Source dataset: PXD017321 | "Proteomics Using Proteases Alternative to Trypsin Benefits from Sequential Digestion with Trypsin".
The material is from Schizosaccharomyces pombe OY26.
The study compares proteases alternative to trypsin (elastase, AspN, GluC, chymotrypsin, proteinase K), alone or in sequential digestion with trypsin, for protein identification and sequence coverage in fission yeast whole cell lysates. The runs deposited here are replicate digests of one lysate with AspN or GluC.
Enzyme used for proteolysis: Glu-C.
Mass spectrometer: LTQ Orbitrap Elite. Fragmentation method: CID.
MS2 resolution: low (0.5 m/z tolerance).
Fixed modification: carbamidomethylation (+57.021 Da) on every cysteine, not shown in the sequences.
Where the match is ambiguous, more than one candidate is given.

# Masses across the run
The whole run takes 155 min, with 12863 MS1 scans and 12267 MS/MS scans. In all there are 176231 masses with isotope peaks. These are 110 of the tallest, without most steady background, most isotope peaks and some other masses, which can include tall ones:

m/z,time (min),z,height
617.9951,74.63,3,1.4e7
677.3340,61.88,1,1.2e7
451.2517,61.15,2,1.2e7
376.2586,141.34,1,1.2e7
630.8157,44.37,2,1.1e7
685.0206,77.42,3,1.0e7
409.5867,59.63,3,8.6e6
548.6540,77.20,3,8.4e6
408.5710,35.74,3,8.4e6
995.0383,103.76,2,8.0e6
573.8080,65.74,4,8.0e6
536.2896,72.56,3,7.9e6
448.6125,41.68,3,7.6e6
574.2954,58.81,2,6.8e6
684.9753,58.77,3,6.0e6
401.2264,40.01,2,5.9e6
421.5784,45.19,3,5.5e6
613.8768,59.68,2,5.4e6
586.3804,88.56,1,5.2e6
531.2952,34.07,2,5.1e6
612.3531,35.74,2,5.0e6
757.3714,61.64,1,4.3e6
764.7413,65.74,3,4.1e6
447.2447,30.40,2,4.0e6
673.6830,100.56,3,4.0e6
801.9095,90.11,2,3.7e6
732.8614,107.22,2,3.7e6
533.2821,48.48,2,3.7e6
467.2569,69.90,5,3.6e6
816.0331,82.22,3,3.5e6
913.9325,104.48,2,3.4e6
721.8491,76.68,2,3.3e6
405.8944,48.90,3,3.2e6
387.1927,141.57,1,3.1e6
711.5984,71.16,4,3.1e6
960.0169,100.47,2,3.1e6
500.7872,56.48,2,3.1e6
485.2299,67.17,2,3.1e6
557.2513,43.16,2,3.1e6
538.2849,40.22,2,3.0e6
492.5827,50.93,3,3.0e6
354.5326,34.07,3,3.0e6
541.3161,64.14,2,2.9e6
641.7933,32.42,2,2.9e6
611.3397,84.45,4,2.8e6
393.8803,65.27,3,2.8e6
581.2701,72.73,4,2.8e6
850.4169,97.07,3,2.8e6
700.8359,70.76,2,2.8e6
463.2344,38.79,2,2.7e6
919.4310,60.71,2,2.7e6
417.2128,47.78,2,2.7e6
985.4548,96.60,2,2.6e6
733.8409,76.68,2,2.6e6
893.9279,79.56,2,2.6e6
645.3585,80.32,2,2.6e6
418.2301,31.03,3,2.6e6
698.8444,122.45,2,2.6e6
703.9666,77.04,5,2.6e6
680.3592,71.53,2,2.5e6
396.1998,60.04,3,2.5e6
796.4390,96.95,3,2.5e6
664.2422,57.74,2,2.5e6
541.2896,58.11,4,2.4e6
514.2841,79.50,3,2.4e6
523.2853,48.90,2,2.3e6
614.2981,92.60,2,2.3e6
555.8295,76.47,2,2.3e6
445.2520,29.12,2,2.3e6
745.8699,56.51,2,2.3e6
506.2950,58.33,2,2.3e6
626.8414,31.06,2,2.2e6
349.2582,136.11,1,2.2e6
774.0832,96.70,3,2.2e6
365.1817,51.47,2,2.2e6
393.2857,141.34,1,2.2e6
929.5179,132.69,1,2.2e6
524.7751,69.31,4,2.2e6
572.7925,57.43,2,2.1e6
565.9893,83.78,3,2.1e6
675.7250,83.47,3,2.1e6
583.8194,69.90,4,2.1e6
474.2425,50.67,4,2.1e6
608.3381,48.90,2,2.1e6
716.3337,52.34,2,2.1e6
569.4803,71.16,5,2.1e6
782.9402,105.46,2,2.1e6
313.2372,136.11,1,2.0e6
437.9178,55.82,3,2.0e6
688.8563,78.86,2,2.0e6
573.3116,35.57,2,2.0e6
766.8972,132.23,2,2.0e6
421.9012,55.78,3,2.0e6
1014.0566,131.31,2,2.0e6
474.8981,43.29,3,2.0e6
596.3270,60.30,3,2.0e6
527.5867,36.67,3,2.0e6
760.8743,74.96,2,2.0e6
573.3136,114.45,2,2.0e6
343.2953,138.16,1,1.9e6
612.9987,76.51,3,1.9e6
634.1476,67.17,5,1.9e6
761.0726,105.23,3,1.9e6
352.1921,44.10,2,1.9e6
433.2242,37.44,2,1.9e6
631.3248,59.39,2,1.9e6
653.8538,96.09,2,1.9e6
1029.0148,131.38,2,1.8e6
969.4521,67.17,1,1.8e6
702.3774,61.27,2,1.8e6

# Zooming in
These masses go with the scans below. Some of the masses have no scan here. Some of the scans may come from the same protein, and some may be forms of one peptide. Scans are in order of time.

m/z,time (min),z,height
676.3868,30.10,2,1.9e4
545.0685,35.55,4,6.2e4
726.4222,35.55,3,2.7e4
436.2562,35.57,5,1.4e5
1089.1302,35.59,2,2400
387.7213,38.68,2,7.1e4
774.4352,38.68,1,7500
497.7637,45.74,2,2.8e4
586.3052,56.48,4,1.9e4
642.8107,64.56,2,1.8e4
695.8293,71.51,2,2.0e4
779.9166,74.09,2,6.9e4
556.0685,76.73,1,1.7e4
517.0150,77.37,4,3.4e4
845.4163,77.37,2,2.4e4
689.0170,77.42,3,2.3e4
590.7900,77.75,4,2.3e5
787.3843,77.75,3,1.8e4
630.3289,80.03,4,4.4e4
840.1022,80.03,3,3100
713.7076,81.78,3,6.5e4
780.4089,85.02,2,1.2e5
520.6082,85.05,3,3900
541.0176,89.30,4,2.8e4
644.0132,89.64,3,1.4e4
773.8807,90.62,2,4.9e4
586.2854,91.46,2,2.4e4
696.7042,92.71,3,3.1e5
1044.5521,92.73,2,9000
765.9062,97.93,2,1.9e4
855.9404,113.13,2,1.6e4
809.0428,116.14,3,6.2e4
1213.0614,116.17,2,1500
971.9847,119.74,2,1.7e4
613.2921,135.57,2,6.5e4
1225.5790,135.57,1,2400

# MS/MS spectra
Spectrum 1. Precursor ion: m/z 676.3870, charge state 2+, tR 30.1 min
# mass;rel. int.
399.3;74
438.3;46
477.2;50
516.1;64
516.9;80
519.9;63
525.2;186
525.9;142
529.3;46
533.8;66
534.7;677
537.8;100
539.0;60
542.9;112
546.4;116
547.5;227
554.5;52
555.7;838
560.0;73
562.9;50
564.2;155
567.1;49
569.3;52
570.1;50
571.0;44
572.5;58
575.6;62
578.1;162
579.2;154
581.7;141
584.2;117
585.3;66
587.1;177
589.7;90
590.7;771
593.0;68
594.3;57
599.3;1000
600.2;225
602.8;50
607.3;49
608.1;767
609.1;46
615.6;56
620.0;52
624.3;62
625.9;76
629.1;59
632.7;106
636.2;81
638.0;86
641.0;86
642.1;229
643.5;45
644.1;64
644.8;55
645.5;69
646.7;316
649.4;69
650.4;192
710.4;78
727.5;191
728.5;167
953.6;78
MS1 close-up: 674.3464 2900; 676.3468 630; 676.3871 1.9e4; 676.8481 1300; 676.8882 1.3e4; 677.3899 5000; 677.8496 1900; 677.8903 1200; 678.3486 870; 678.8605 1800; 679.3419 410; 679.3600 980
Candidate: QLAAAVRSRRSH
Certainty: 55%
Alternative assignments: anything else (confidence 45%)
Source protein: Putative phospho-2-dehydro-3-deoxyheptonate aldolase (SPAC24H6.10c, Q09755), if the peptide is right
Peak annotations:
y3+ 399.3
b7+ 710.4
b9+ 953.6
b11++ 599.3
b5-NH3+ 438.3

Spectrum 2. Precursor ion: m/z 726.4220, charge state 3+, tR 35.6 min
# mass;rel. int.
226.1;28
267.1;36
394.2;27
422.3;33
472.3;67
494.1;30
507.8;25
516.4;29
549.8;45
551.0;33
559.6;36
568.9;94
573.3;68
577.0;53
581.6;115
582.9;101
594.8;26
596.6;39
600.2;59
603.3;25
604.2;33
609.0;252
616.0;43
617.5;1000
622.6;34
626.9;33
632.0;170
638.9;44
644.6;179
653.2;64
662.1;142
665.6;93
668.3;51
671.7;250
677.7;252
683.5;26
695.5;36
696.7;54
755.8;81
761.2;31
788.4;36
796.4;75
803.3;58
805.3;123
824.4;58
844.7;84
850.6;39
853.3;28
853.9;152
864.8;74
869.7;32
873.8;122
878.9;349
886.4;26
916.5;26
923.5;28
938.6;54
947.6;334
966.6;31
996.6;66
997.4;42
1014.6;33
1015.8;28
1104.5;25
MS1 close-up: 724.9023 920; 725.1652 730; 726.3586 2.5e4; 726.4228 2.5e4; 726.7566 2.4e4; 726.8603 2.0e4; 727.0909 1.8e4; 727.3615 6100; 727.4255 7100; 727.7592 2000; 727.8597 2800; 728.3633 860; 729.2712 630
Candidate: GKVHGSLARAGKVKSQTPKVE
Certainty: 90%
Source protein: Small ribosomal subunit protein eS30A (rps3001, P0CT62)
Peak annotations:
y4+ 472.3
y5+ 573.3
y7+ 788.4
y8+ 916.5
y17++ 878.9
y19++ 996.6
b4+ 422.3
b12++ 581.6
b14++ 695.5
b17++ 853.9
b19+++ 644.6
b20+++ 677.7
b17-H2O++ 844.7

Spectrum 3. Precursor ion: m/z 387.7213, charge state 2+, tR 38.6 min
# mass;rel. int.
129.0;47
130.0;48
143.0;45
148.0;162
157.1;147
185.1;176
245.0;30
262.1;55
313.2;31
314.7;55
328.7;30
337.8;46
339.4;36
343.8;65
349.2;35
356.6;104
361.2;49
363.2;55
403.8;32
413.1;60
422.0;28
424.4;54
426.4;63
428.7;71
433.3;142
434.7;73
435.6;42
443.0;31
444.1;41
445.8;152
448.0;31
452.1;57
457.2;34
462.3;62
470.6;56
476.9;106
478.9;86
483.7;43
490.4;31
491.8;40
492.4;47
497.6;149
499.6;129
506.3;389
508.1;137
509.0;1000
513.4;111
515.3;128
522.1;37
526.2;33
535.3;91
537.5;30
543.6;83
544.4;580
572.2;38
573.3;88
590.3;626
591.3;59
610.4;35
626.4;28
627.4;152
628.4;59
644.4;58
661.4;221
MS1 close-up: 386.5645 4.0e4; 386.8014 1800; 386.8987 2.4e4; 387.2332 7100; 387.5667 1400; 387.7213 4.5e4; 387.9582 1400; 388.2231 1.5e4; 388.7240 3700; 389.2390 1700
Candidate: LAKLSNE
Certainty: 95%
Source protein: Myosin 1 light chain cam2 (cam2, O14008)
Peak annotations:
y1+ 148.0
y2+ 262.1
y3+ 349.2
y4+ 462.3
y5+ 590.3
y6+ 661.4
b2+ 185.1
b3+ 313.2
b4+ 426.4
b5+ 513.4
b6+ 627.4
y5-NH3+ 573.3
y6-NH3+ 644.4
b6-NH3+ 610.4
a2+ 157.1
y5+ isotope 591.3
b6+ isotope 628.4

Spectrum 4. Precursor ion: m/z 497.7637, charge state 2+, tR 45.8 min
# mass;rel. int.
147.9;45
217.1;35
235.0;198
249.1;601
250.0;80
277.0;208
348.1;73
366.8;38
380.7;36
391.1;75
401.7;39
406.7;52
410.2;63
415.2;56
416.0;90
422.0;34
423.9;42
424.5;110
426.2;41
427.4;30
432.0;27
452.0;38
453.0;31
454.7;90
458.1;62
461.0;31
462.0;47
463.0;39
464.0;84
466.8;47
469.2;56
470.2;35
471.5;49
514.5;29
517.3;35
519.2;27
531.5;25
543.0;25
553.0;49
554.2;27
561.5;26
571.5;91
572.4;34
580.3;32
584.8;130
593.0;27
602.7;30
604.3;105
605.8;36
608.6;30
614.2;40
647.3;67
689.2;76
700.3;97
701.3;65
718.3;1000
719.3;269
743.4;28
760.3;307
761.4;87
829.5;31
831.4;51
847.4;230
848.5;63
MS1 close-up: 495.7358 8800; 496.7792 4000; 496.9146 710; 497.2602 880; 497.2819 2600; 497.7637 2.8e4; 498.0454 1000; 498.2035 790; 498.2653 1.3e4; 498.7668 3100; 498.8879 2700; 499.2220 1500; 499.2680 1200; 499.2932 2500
Candidate: YINKQLSE
Certainty: 99%
Source protein: Probable phosphoadenosine phosphosulfate reductase (met16, Q10270)
Peak annotations:
y1+ 147.9
y2+ 235.0
y3+ 348.1
y5+ 604.3
y6+ 718.3
y7+ 831.4
b2+ 277.0
b3+ 391.1
b4+ 519.2
b5+ 647.3
b6+ 760.3
b7+ 847.4
y4-H2O+ 458.1
y6-H2O+ 700.3
b6-NH3+ 743.4
b7-H2O+ 829.5
a2+ 249.1
y6+ isotope 719.3
b6+ isotope 761.4
b7+ isotope 848.5

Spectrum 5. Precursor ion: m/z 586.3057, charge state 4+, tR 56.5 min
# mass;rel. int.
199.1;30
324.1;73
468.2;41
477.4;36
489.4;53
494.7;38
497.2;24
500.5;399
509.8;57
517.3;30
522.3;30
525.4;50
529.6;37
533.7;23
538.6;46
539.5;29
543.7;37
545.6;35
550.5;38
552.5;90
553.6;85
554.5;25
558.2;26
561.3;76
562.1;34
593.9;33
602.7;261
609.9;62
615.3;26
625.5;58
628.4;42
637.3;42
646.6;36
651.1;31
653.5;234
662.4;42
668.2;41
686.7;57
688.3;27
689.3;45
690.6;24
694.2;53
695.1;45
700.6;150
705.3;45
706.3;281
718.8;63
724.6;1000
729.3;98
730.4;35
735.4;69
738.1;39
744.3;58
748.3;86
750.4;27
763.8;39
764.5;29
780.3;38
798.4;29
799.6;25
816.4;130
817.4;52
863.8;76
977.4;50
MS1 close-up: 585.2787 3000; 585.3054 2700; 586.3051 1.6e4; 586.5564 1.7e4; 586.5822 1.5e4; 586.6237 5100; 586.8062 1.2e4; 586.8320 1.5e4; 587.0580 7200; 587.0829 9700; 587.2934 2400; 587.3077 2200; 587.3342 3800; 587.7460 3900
Candidate: LLNKGYRSVGDWHSTQPVRE
Certainty: 99%
Source protein: Probable phosphoadenosine phosphosulfate reductase (met16, Q10270)
Peak annotations:
y4+ 500.5
y5+ 628.4
y6+ 729.3
y7+ 816.4
b6+ 689.3
b11++ 602.7
y12++ or y18+++ 706.3
y6+ isotope 730.4
y7+ isotope 817.4

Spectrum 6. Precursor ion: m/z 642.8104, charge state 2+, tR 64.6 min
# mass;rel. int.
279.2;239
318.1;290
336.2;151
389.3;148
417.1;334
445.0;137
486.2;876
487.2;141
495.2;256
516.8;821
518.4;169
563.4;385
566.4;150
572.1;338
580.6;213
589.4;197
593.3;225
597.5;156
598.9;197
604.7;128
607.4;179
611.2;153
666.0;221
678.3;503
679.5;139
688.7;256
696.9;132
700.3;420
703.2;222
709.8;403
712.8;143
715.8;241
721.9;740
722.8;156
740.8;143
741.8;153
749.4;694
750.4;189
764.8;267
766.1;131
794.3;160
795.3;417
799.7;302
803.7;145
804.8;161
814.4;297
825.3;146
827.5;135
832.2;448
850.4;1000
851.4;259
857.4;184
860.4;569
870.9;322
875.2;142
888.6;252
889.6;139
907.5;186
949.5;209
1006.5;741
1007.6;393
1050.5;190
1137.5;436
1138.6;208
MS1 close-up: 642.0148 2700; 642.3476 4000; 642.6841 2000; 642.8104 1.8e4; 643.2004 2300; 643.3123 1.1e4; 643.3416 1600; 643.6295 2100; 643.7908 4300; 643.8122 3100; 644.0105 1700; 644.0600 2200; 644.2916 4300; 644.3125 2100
Candidate: AYTVTADGKVME
Certainty: 99%
Source protein: Urease (ure1, O00084)
Peak annotations:
y2+ 279.2
y5+ 563.4
y6+ 678.3
y7+ 749.4
y8+ 850.4
y9+ 949.5
y10+ 1050.5
b3+ 336.2
b9+ 907.5
b10+ 1006.5
b11+ 1137.5
b3-H2O+ 318.1
b4-H2O+ 417.1
y11++ or b6+ 607.4
y6+ isotope 679.5
y7+ isotope 750.4
y8+ isotope 851.4
b10+ isotope 1007.6
b11+ isotope 1138.6

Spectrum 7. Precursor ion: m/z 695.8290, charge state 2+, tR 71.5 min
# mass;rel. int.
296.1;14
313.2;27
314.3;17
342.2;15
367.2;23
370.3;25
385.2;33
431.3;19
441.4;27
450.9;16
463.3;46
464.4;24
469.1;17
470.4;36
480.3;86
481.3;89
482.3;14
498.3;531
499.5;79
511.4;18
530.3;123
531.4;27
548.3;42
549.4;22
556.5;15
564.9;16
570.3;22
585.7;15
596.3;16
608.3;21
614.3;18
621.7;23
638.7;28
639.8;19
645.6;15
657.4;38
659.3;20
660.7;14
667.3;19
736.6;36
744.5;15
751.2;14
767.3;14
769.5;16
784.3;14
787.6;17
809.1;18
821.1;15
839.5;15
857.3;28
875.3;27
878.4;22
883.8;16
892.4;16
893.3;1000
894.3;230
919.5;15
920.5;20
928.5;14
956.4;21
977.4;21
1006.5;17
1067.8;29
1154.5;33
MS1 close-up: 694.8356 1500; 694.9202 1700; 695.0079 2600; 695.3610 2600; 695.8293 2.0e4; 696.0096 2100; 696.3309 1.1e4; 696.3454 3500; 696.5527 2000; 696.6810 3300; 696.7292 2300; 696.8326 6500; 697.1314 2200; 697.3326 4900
Candidate: GKQAIPEDDLSSM
Certainty: 99%
Source protein: Putative phospho-2-dehydro-3-deoxyheptonate aldolase (SPAC24H6.10c, Q09755)
Peak annotations:
y8+ 893.3
b4+ 385.2
b5+ 498.3
b11+ 1154.5
y8-H2O+ 875.3
y10-H2O++ 530.3
b4-H2O+ 367.2
b5-H2O+ 480.3
b5-NH3+ 481.3
a5+ 470.4
b5-NH3+ isotope 482.3
b5+ isotope 499.5
y8+ isotope 894.3

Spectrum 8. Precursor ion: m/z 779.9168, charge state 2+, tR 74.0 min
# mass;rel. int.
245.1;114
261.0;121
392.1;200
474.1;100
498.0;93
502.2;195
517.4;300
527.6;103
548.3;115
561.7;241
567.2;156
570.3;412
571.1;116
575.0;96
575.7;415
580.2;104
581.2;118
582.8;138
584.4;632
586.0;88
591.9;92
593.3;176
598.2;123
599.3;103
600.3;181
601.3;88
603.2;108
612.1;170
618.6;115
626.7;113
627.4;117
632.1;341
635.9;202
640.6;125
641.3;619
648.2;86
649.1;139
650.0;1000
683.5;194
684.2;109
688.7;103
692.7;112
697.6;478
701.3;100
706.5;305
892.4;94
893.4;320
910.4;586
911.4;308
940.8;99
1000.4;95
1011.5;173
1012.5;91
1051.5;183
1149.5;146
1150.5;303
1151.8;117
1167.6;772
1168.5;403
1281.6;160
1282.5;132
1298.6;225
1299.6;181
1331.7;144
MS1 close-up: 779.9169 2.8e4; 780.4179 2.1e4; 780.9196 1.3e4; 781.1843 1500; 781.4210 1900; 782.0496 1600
Candidate: QVANGQKAITGVMIE
Certainty: 99%
Source protein: Putative phospho-2-dehydro-3-deoxyheptonate aldolase (SPAC24H6.10c, Q09755)
Peak annotations:
y2+ 261.0
y3+ 392.1
y5+ 548.3
y6+ 649.1
y13+ 1331.7
b6+ 598.2
b9+ 910.4
b10+ 1011.5
b12+ 1167.6
b12++ 584.4
b13+ 1298.6
b13++ 650.0
b14++ 706.5
b6-H2O+ 580.2
b6-NH3+ 581.2
b9-H2O+ 892.4
b9-NH3+ 893.4
b11-NH3+ 1051.5
b12-H2O+ 1149.5
b12-NH3+ 1150.5
b13-NH3+ 1281.6
a6+ 570.3
b9+ isotope 911.4
b10+ isotope 1012.5
b12+ isotope 1168.5
b13-NH3+ isotope 1282.5
b13+ isotope 1299.6

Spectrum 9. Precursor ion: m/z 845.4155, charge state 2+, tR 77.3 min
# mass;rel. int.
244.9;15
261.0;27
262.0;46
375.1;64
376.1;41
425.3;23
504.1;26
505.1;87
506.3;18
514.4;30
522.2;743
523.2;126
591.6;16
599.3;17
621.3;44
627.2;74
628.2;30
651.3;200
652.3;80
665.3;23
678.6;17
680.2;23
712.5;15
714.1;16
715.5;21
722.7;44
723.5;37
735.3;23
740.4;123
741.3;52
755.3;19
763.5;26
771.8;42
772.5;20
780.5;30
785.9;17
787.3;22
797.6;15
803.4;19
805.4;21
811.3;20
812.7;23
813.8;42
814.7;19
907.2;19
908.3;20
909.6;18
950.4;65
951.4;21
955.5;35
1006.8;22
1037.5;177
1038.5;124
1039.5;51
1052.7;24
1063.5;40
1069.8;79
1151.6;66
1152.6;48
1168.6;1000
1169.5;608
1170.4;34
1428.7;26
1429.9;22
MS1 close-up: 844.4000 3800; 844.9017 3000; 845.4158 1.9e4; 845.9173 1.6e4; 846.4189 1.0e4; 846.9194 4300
Candidate: VHNYIITNNVPYNE
Certainty: 99%
Source protein: Probable phosphoadenosine phosphosulfate reductase (met16, Q10270)
Peak annotations:
y2+ 262.0
y4+ 522.2
y5+ 621.3
y6+ 735.3
y8+ 950.4
y9+ 1063.5
b5+ 627.2
b6+ 740.4
b8+ 955.5
b10+ 1168.6
b12+ 1428.7
y4-H2O+ 504.1
y4-NH3+ 505.1
b6-NH3+ 723.5
b10-NH3+ 1151.6
y4-NH3+ isotope 506.3
y4+ isotope 523.2
b5+ isotope 628.2
b6+ isotope 741.3
y8+ isotope 951.4
b10-NH3+ isotope 1152.6
b10+ isotope 1169.5
b12+ isotope 1429.9

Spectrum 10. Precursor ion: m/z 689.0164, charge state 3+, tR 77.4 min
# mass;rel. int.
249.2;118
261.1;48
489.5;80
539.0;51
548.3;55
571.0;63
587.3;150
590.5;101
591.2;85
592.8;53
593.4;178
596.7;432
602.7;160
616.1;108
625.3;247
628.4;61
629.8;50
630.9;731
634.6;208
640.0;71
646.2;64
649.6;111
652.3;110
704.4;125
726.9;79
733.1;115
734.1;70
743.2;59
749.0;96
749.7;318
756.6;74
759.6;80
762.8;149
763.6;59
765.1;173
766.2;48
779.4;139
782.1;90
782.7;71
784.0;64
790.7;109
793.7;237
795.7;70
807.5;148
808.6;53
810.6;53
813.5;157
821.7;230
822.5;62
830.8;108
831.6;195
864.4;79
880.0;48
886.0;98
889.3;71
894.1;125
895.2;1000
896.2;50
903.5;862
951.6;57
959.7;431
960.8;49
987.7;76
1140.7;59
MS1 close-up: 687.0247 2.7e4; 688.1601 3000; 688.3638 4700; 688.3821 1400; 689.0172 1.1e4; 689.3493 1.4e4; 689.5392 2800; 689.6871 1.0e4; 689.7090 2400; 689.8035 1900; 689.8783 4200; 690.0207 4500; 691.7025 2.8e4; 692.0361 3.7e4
Candidate: YIKAFRVFDKDNSGYIE
Certainty: 99%
Source protein: Myosin 1 light chain cam2 (cam2, O14008)
Peak annotations:
y2+ 261.1
y13++ 795.7
y14++ 830.8
y15++ 895.2
y16++ 951.6
b9+ 1140.7
b9++ 571.0
b12++ 749.7
b14++ 821.7
b15++ 903.5
b15+++ 602.7
b16++ 959.7
y15-H2O++ 886.0
b15-H2O++ 894.1
a2+ 249.2
b6+ or y7-H2O+ 779.4

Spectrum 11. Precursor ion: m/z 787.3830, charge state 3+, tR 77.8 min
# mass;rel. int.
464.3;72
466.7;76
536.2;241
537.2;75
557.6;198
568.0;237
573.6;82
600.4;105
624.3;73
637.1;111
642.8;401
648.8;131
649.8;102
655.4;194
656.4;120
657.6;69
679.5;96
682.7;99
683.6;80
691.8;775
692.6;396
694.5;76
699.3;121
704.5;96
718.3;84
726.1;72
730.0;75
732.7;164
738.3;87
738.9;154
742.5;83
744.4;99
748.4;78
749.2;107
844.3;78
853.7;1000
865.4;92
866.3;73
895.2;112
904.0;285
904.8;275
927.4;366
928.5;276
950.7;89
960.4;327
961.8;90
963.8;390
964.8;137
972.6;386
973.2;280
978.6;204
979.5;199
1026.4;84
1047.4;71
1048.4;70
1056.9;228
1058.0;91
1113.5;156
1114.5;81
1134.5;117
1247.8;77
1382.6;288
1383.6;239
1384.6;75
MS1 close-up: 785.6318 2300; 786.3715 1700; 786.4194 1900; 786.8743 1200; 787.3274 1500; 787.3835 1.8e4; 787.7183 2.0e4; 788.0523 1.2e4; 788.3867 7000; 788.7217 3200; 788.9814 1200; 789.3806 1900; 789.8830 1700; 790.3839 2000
Candidate: (ac)-MDKHTPLLPGDSVFSRCKTE
Certainty: 98%
Source protein: Putative phospho-2-dehydro-3-deoxyheptonate aldolase (SPAC24H6.10c, Q09755)
Peak annotations:
y7+ 927.4
y7++ 464.3
y8+ 1026.4
y9+ 1113.5
y12+ 1382.6
y12++ 691.8
y13++ 748.4
y15++ 853.7
y17++ 972.6
y17+++ 648.8
y19+++ 730.0
b5+ 655.4
b7+ 865.4
b8+ 978.6
b11++ 624.3
b4-H2O+ 536.2
b8-H2O+ 960.4
y7+ isotope 928.5
y9+ isotope 1114.5
y12+ isotope 1383.6

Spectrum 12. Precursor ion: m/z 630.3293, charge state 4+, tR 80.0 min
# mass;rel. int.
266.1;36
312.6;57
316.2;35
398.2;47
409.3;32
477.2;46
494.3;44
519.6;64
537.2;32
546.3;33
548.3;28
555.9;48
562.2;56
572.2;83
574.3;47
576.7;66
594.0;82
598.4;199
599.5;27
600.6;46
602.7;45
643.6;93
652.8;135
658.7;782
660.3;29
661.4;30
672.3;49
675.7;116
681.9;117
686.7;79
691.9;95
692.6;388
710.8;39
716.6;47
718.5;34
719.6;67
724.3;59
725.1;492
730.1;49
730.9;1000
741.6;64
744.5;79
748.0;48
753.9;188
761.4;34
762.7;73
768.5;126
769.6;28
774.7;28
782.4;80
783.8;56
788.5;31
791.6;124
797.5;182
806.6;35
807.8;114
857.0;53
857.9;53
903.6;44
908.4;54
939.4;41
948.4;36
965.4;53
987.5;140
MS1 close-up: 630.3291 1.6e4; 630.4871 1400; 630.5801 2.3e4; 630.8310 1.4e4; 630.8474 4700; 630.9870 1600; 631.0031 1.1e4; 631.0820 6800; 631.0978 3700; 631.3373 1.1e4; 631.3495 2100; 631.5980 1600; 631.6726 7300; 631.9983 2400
Candidate: (ac)-SSIDTPANKLQAKTLFHPEHLE
Certainty: 98%
Source protein: Probable phosphoadenosine phosphosulfate reductase (met16, Q10270)
Peak annotations:
y3+ 398.2
y6+ 761.4
y7+ 908.4
y11++ 661.4
y12++ 725.1
y17+++ 658.7
y19+++ 730.9
b5+ 546.3
y17++ or b18-H2O++ 987.5

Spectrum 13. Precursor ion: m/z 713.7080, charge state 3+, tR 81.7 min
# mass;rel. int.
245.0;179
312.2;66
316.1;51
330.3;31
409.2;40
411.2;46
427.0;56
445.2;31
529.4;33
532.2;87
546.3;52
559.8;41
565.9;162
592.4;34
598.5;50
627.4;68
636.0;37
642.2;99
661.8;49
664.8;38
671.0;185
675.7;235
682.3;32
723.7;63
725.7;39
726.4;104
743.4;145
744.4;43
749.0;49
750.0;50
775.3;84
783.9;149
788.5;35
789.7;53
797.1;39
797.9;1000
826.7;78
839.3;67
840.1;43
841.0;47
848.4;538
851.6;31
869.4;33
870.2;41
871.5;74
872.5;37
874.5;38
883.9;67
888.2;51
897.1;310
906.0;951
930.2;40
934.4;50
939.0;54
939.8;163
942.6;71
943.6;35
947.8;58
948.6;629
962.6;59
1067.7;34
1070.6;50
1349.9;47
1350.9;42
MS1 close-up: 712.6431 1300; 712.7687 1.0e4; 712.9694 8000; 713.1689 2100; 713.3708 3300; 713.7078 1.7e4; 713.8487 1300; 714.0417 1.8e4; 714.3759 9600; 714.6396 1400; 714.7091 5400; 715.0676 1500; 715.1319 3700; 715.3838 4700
Compared with scan 12, the neutral mass is about 379.19 Da lighter. The peaks in common include scan 12's b5+. Shifted by that mass, divided by the ion's charge: scan 12's y7+ to 529.4 (y4+ here), y17+++ to 532.2 (y14+++ here).
Candidate: (ac)-SSIDTPANKLQAKTLFHPE
Certainty: 99%
Source protein: Probable phosphoadenosine phosphosulfate reductase (met16, Q10270)
Peak annotations:
y2+ 245.0
y4+ 529.4
y5+ 642.2
y6+ 743.4
y7+ 871.5
y8+ 942.6
y9+ 1070.6
y10++ 592.4
y13++ 749.0
y14++ 797.9
y14+++ 532.2
y15++ 848.4
y15+++ 565.9
y18+++ 671.0
b3+ 330.3
b4+ 445.2
b5+ 546.3
y6-NH3+ 726.4
b3-H2O+ 312.2
y6+ isotope 744.4
y7+ isotope 872.5
y8+ isotope 943.6

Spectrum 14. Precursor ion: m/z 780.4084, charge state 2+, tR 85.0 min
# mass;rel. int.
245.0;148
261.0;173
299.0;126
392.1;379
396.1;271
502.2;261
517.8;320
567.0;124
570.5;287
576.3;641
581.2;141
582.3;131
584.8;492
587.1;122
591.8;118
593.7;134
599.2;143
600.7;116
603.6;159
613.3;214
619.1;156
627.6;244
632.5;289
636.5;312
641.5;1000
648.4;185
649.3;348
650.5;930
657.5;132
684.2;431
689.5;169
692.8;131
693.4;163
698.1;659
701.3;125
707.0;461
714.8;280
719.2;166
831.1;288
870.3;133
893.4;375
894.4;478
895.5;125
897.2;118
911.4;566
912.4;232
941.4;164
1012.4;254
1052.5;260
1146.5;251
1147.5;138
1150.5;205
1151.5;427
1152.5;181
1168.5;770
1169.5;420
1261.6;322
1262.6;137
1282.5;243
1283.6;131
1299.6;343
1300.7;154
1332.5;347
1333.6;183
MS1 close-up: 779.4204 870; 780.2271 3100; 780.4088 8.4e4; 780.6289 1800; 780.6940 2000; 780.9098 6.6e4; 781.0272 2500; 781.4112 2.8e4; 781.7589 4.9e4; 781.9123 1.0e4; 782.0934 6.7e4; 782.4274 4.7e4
Compared with scan 8, this peptide measures about 0.98 Da heavier. Recurring here: that scan's b12++, y2+, y3+ and y6+.
Candidate: QVAN(deam)GQKAITGVMIE
Certainty: 90%
Source protein: Putative phospho-2-dehydro-3-deoxyheptonate aldolase (SPAC24H6.10c, Q09755)
Peak annotations:
y2+ 261.0
y3+ 392.1
y6+ 649.3
y11+ 1146.5
y12+ 1261.6
y13+ 1332.5
b3+ 299.0
b6+ 599.2
b9+ 911.4
b10+ 1012.4
b12+ 1168.5
b12++ 584.8
b13+ 1299.6
b13++ 650.5
b14++ 707.0
b4-H2O+ 396.1
b6-H2O+ 581.2
b9-H2O+ 893.4
b11-NH3+ 1052.5
b12-H2O+ 1150.5
b12-NH3+ 1151.5
b13-NH3+ 1282.5
b9+ isotope 912.4
y11+ isotope 1147.5
b12-NH3+ isotope 1152.5
b12+ isotope 1169.5
y12+ isotope 1262.6
b13-NH3+ isotope 1283.6
b13+ isotope 1300.7
y13+ isotope 1333.6

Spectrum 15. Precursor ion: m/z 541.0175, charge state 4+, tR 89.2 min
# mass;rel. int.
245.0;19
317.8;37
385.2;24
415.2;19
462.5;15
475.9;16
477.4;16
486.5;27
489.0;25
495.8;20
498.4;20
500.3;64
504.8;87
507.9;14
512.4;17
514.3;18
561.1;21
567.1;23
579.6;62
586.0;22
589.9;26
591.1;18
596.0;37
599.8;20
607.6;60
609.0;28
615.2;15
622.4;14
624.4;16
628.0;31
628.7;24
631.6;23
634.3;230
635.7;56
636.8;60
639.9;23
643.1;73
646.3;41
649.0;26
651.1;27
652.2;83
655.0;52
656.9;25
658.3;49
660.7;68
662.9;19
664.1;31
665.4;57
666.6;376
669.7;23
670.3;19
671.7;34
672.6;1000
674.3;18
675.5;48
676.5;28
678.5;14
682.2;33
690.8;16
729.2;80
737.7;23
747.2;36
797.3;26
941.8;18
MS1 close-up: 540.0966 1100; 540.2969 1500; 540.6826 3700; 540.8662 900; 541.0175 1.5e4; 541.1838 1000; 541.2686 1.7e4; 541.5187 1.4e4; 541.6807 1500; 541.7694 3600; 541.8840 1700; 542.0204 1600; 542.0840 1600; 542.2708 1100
Candidate: TAKFADYMKTLGEKLSDNE
Certainty: 80%
Alternative assignments: anything else (confidence 20%)
Source protein: Myosin 1 light chain cam2 (cam2, O14008), if the peptide is right
Peak annotations:
b6+ 634.3
b7+ 797.3
b13++ 729.2

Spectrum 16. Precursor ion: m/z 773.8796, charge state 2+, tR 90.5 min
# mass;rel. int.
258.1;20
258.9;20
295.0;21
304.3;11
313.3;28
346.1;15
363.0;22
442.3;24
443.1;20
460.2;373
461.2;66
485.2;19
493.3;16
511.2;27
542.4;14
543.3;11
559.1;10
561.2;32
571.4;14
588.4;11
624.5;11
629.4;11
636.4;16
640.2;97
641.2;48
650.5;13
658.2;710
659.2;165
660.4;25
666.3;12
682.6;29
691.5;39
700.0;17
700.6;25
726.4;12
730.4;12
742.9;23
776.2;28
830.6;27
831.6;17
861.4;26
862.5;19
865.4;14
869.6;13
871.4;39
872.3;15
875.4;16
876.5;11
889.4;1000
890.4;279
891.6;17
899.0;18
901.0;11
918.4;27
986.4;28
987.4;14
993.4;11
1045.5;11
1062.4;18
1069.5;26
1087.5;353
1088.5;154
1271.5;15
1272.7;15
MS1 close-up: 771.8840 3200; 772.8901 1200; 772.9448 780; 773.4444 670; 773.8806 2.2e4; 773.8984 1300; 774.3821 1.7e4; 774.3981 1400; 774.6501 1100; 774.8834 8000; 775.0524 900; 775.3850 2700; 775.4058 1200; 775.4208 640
Candidate: HALYGSFLPTPSQE
Certainty: 99%
Source protein: Urease (ure1, O00084)
Peak annotations:
y3+ 363.0
y4+ 460.2
y5+ 561.2
y6+ 658.2
y8+ 918.4
b7+ 776.2
b8+ 889.4
b9+ 986.4
b10+ 1087.5
y2-H2O+ 258.1
y4-H2O+ 442.3
y6-H2O+ 640.2
b8-H2O+ 871.4
b10-H2O+ 1069.5
a8+ 861.4
y4+ isotope 461.2
y6+ isotope 659.2
b8-H2O+ isotope 872.3
b8+ isotope 890.4
b10+ isotope 1088.5

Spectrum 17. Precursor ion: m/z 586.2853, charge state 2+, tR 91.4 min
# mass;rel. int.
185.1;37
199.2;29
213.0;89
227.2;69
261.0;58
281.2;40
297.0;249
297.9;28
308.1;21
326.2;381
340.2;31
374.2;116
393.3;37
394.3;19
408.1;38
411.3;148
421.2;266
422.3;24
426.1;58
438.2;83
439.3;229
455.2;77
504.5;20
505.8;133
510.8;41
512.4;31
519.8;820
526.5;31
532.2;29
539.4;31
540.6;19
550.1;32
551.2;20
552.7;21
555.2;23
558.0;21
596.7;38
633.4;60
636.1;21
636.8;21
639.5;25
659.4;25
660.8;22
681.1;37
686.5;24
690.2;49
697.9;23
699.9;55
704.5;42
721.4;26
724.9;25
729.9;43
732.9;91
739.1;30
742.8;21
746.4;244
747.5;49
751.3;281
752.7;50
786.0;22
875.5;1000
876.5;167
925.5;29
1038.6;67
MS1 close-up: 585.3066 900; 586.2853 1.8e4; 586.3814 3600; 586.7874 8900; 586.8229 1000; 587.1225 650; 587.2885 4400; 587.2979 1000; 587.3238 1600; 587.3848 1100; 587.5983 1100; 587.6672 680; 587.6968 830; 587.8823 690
Candidate: HLGIPDIEYD
Certainty: 99%
Source protein: Proliferating cell nuclear antigen (pcn1, Q03392)
Peak annotations:
y2+ 297.0
y3+ 426.1
y6+ 751.3
b3+ 308.1
b4+ 421.2
b6+ 633.4
b7+ 746.4
b7++ 374.2
b8+ 875.5
b8++ 438.2
b9+ 1038.6
b9++ 519.8
y3-H2O+ 408.1
a4+ 393.3
b4+ isotope 422.3
b7+ isotope 747.5
b8+ isotope 876.5

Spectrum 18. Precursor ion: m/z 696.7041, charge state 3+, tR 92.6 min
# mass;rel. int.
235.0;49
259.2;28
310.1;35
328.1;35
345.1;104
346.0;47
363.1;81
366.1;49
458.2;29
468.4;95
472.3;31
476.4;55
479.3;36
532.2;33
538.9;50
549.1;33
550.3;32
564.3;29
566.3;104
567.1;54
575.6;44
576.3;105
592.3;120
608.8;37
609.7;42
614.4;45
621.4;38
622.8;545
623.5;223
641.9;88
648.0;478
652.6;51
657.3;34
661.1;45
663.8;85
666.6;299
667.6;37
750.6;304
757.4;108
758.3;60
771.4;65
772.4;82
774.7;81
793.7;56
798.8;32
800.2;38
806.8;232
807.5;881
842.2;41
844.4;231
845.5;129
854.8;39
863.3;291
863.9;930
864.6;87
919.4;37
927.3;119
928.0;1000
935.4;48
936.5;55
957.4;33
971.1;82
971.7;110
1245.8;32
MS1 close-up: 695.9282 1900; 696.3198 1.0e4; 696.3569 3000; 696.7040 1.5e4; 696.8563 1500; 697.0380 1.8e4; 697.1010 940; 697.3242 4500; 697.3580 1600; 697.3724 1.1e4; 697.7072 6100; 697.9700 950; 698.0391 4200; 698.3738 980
Candidate: DSRIKGYDPVISPALIQSE
Certainty: 99%
Source protein: Putative phospho-2-dehydro-3-deoxyheptonate aldolase (SPAC24H6.10c, Q09755)
Peak annotations:
y2+ 235.0
y3+ 363.1
y7+ 757.4
y8+ 844.4
b4+ 472.3
b8+ 935.4
b8++ 468.4
b10++ 566.3
b11++ 622.8
b12++ 666.6
b14++ 750.6
b15++ 806.8
b16++ 863.9
b16+++ 576.3
b17++ 928.0
b18++ 971.1
b18+++ 648.0
y4-H2O+ 458.2
y3-H2O+ or b9+++ 345.1
y7+ isotope 758.3
y8+ isotope 845.5

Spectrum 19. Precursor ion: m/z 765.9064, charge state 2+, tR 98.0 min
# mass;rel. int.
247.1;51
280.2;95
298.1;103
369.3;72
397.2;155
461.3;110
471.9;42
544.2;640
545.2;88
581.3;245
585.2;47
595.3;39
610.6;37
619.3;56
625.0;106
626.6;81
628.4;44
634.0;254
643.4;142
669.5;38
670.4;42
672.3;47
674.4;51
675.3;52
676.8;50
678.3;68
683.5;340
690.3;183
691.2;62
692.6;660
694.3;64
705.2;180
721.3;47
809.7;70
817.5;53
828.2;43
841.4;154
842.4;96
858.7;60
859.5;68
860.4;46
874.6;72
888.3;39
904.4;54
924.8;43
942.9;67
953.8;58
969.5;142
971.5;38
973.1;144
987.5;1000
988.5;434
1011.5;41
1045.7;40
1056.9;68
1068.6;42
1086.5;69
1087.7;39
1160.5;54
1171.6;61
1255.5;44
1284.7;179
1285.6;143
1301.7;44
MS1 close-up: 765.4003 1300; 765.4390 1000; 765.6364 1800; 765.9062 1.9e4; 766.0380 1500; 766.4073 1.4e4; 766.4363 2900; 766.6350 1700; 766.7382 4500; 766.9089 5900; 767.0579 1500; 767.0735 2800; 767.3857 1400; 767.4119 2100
Candidate: KTPFTDPSIPSLVE
Certainty: 99%
Source protein: Nucleoporin nup82 (nup82, Q9P382)
Peak annotations:
y2+ 247.1
y5+ 544.2
y8+ 841.4
y12+ 1301.7
b6+ 690.3
b9+ 987.5
b11+ 1171.6
b12+ 1284.7
b13++ 692.6
b6-H2O+ 672.3
b9-H2O+ 969.5
b13-H2O++ 683.5
y5+ isotope 545.2
b6+ isotope 691.2
y8+ isotope 842.4
b9+ isotope 988.5
b12+ isotope 1285.6

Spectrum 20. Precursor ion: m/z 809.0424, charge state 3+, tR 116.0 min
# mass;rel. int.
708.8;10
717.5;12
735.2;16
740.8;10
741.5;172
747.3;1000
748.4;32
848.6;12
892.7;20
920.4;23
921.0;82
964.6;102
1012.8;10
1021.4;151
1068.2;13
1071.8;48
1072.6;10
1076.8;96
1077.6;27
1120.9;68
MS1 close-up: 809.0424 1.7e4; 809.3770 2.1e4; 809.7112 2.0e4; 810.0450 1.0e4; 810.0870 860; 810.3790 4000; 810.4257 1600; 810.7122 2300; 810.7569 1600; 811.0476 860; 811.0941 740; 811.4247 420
Candidate: ADPTNSGSFDYYDFVQRIMAK
Certainty: 90%
Source protein: Myosin 1 light chain cam2 (cam2, O14008)
Peak annotations:
y15++ 920.4
y17++ 1021.4
y18++ 1071.8
y19+++ 747.3

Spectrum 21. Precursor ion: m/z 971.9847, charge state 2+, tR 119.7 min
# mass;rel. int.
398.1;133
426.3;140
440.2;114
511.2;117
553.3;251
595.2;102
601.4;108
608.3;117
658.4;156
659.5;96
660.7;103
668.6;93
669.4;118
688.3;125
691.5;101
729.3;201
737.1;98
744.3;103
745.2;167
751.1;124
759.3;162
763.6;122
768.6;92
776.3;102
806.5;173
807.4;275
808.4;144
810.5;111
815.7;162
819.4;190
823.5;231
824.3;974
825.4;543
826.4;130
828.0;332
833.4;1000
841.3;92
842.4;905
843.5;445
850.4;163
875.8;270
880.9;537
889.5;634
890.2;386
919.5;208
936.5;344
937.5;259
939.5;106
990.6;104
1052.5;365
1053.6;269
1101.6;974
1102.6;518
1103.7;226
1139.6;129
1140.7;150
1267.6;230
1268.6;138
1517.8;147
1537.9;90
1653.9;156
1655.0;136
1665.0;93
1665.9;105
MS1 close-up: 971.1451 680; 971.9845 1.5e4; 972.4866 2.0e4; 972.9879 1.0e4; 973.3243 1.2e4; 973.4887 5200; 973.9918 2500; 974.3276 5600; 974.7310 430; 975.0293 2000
Candidate: CEPVDKLPLSQSYFIF
Certainty: 99%
Source protein: Urease (ure1, O00084)
Peak annotations:
y3+ 426.3
y9+ 1101.6
y14+ 1653.9
b6+ 729.3
b7+ 842.4
b8+ 939.5
b9+ 1052.5
b10+ 1139.6
b11+ 1267.6
b13+ 1517.8
b13++ 759.3
b15++ 889.5
y5-H2O+ 658.4
b7-H2O+ 824.3
b7-H2O+ isotope 825.4
b7+ isotope 843.5
b9+ isotope 1053.6
y9+ isotope 1102.6
b11+ isotope 1268.6
y14+ isotope 1655.0

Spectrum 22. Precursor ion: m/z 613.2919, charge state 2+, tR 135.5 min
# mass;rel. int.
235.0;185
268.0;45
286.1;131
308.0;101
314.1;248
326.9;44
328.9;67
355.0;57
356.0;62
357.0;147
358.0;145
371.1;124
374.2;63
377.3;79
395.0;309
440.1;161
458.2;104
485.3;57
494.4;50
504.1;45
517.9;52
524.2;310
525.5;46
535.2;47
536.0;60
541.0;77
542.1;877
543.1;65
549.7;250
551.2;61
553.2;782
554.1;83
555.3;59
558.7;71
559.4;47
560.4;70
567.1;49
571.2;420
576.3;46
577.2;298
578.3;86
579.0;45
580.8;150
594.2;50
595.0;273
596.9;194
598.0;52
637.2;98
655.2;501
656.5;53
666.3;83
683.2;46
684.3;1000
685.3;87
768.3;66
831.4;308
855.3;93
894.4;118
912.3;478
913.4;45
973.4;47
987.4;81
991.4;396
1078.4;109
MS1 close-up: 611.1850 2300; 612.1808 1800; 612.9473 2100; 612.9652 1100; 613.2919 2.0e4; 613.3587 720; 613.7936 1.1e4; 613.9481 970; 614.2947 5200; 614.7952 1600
Candidate: (ac)-SAIGSLIFCSE
Certainty: 99%
Source protein: DNA-directed RNA polymerase I subunit RPA12 (rpa12, O94703)
Peak annotations:
y2+ 235.0
y3+ 395.0
y4+ 542.1
y5+ 655.2
y6+ 768.3
y7+ 855.3
y8+ 912.3
b3+ 314.1
b4+ 371.1
b5+ 458.2
b6+ 571.2
b7+ 684.3
b8+ 831.4
b9+ 991.4
b10+ 1078.4
y5-H2O+ 637.2
y8-H2O+ 894.4
b5-H2O+ 440.1
b6-H2O+ 553.2
b7-H2O+ 666.3
b9-H2O+ 973.4
a3+ 286.1
y4+ isotope 543.1
b6-H2O+ isotope 554.1
b7+ isotope 685.3
y8+ isotope 913.4

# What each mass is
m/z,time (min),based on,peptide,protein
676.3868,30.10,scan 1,QLAAAVRSRRSH (uncertain),"SPAC24H6.10c, if the peptide is right"
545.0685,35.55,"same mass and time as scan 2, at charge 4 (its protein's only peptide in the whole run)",GKVHGSLARAGKVKSQTPKVE,rps3001 (rests on one peptide)
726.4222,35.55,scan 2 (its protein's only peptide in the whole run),GKVHGSLARAGKVKSQTPKVE,rps3001 (rests on one peptide)
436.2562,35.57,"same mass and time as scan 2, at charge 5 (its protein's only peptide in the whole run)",GKVHGSLARAGKVKSQTPKVE,rps3001 (rests on one peptide)
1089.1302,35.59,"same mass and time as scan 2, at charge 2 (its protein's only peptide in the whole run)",GKVHGSLARAGKVKSQTPKVE,rps3001 (rests on one peptide)
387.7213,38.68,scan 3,LAKLSNE,cam2
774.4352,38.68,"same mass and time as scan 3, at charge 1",LAKLSNE,cam2
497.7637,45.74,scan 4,YINKQLSE,met16
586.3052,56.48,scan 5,LLNKGYRSVGDWHSTQPVRE,met16
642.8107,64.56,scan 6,AYTVTADGKVME,ure1
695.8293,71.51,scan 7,GKQAIPEDDLSSM,SPAC24H6.10c
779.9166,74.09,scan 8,QVANGQKAITGVMIE,SPAC24H6.10c
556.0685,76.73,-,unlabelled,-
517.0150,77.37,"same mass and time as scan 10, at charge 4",YIKAFRVFDKDNSGYIE,cam2
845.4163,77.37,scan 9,VHNYIITNNVPYNE,met16
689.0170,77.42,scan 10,YIKAFRVFDKDNSGYIE,cam2
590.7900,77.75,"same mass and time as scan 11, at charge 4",(ac)-MDKHTPLLPGDSVFSRCKTE,SPAC24H6.10c
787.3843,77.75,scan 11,(ac)-MDKHTPLLPGDSVFSRCKTE,SPAC24H6.10c
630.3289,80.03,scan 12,(ac)-SSIDTPANKLQAKTLFHPEHLE,met16
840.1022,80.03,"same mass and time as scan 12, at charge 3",(ac)-SSIDTPANKLQAKTLFHPEHLE,met16
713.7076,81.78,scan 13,(ac)-SSIDTPANKLQAKTLFHPE,met16
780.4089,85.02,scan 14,QVAN(deam)GQKAITGVMIE,SPAC24H6.10c
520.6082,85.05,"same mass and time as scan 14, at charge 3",QVAN(deam)GQKAITGVMIE,SPAC24H6.10c
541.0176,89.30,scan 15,TAKFADYMKTLGEKLSDNE (uncertain),"cam2, if the peptide is right"
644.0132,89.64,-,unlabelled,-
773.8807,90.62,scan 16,HALYGSFLPTPSQE,ure1
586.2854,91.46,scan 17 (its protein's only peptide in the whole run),HLGIPDIEYD,pcn1 (rests on one peptide)
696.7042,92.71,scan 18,DSRIKGYDPVISPALIQSE,SPAC24H6.10c
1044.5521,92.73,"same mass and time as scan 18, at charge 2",DSRIKGYDPVISPALIQSE,SPAC24H6.10c
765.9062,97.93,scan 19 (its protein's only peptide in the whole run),KTPFTDPSIPSLVE,nup82 (rests on one peptide)
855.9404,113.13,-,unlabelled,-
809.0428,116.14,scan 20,ADPTNSGSFDYYDFVQRIMAK,cam2
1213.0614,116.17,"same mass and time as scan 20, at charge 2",ADPTNSGSFDYYDFVQRIMAK,cam2
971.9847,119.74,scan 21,CEPVDKLPLSQSYFIF,ure1
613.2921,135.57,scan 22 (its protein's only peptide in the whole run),(ac)-SAIGSLIFCSE,rpa12 (rests on one peptide)
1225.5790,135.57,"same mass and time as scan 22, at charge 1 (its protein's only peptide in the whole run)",(ac)-SAIGSLIFCSE,rpa12 (rests on one peptide)

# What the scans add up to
- Scans 3, 10 and 20: 3 peptides of Myosin 1 light chain cam2 (cam2, O14008). These scans cover residues 47-53, 80-96 and 123-143 of its 143 residues. Scan 15 may belong here too.
- Scans 4, 5, 9, 12 and 13: 5 peptides of Probable phosphoadenosine phosphosulfate reductase (met16, Q10270). These scans cover residues 2-31 and 191-224 of its 266 residues.
- Scans 6, 16 and 21: 3 peptides of Urease (ure1, O00084). These scans cover residues 107-120 and 808-835 of its 835 residues.
- Scans 7, 8, 11, 14 and 18: 4 peptides of Putative phospho-2-dehydro-3-deoxyheptonate aldolase (SPAC24H6.10c, Q09755). These scans cover residues 1-39, 303-317 and 323-335 of its 368 residues. Scan 1 may belong here too.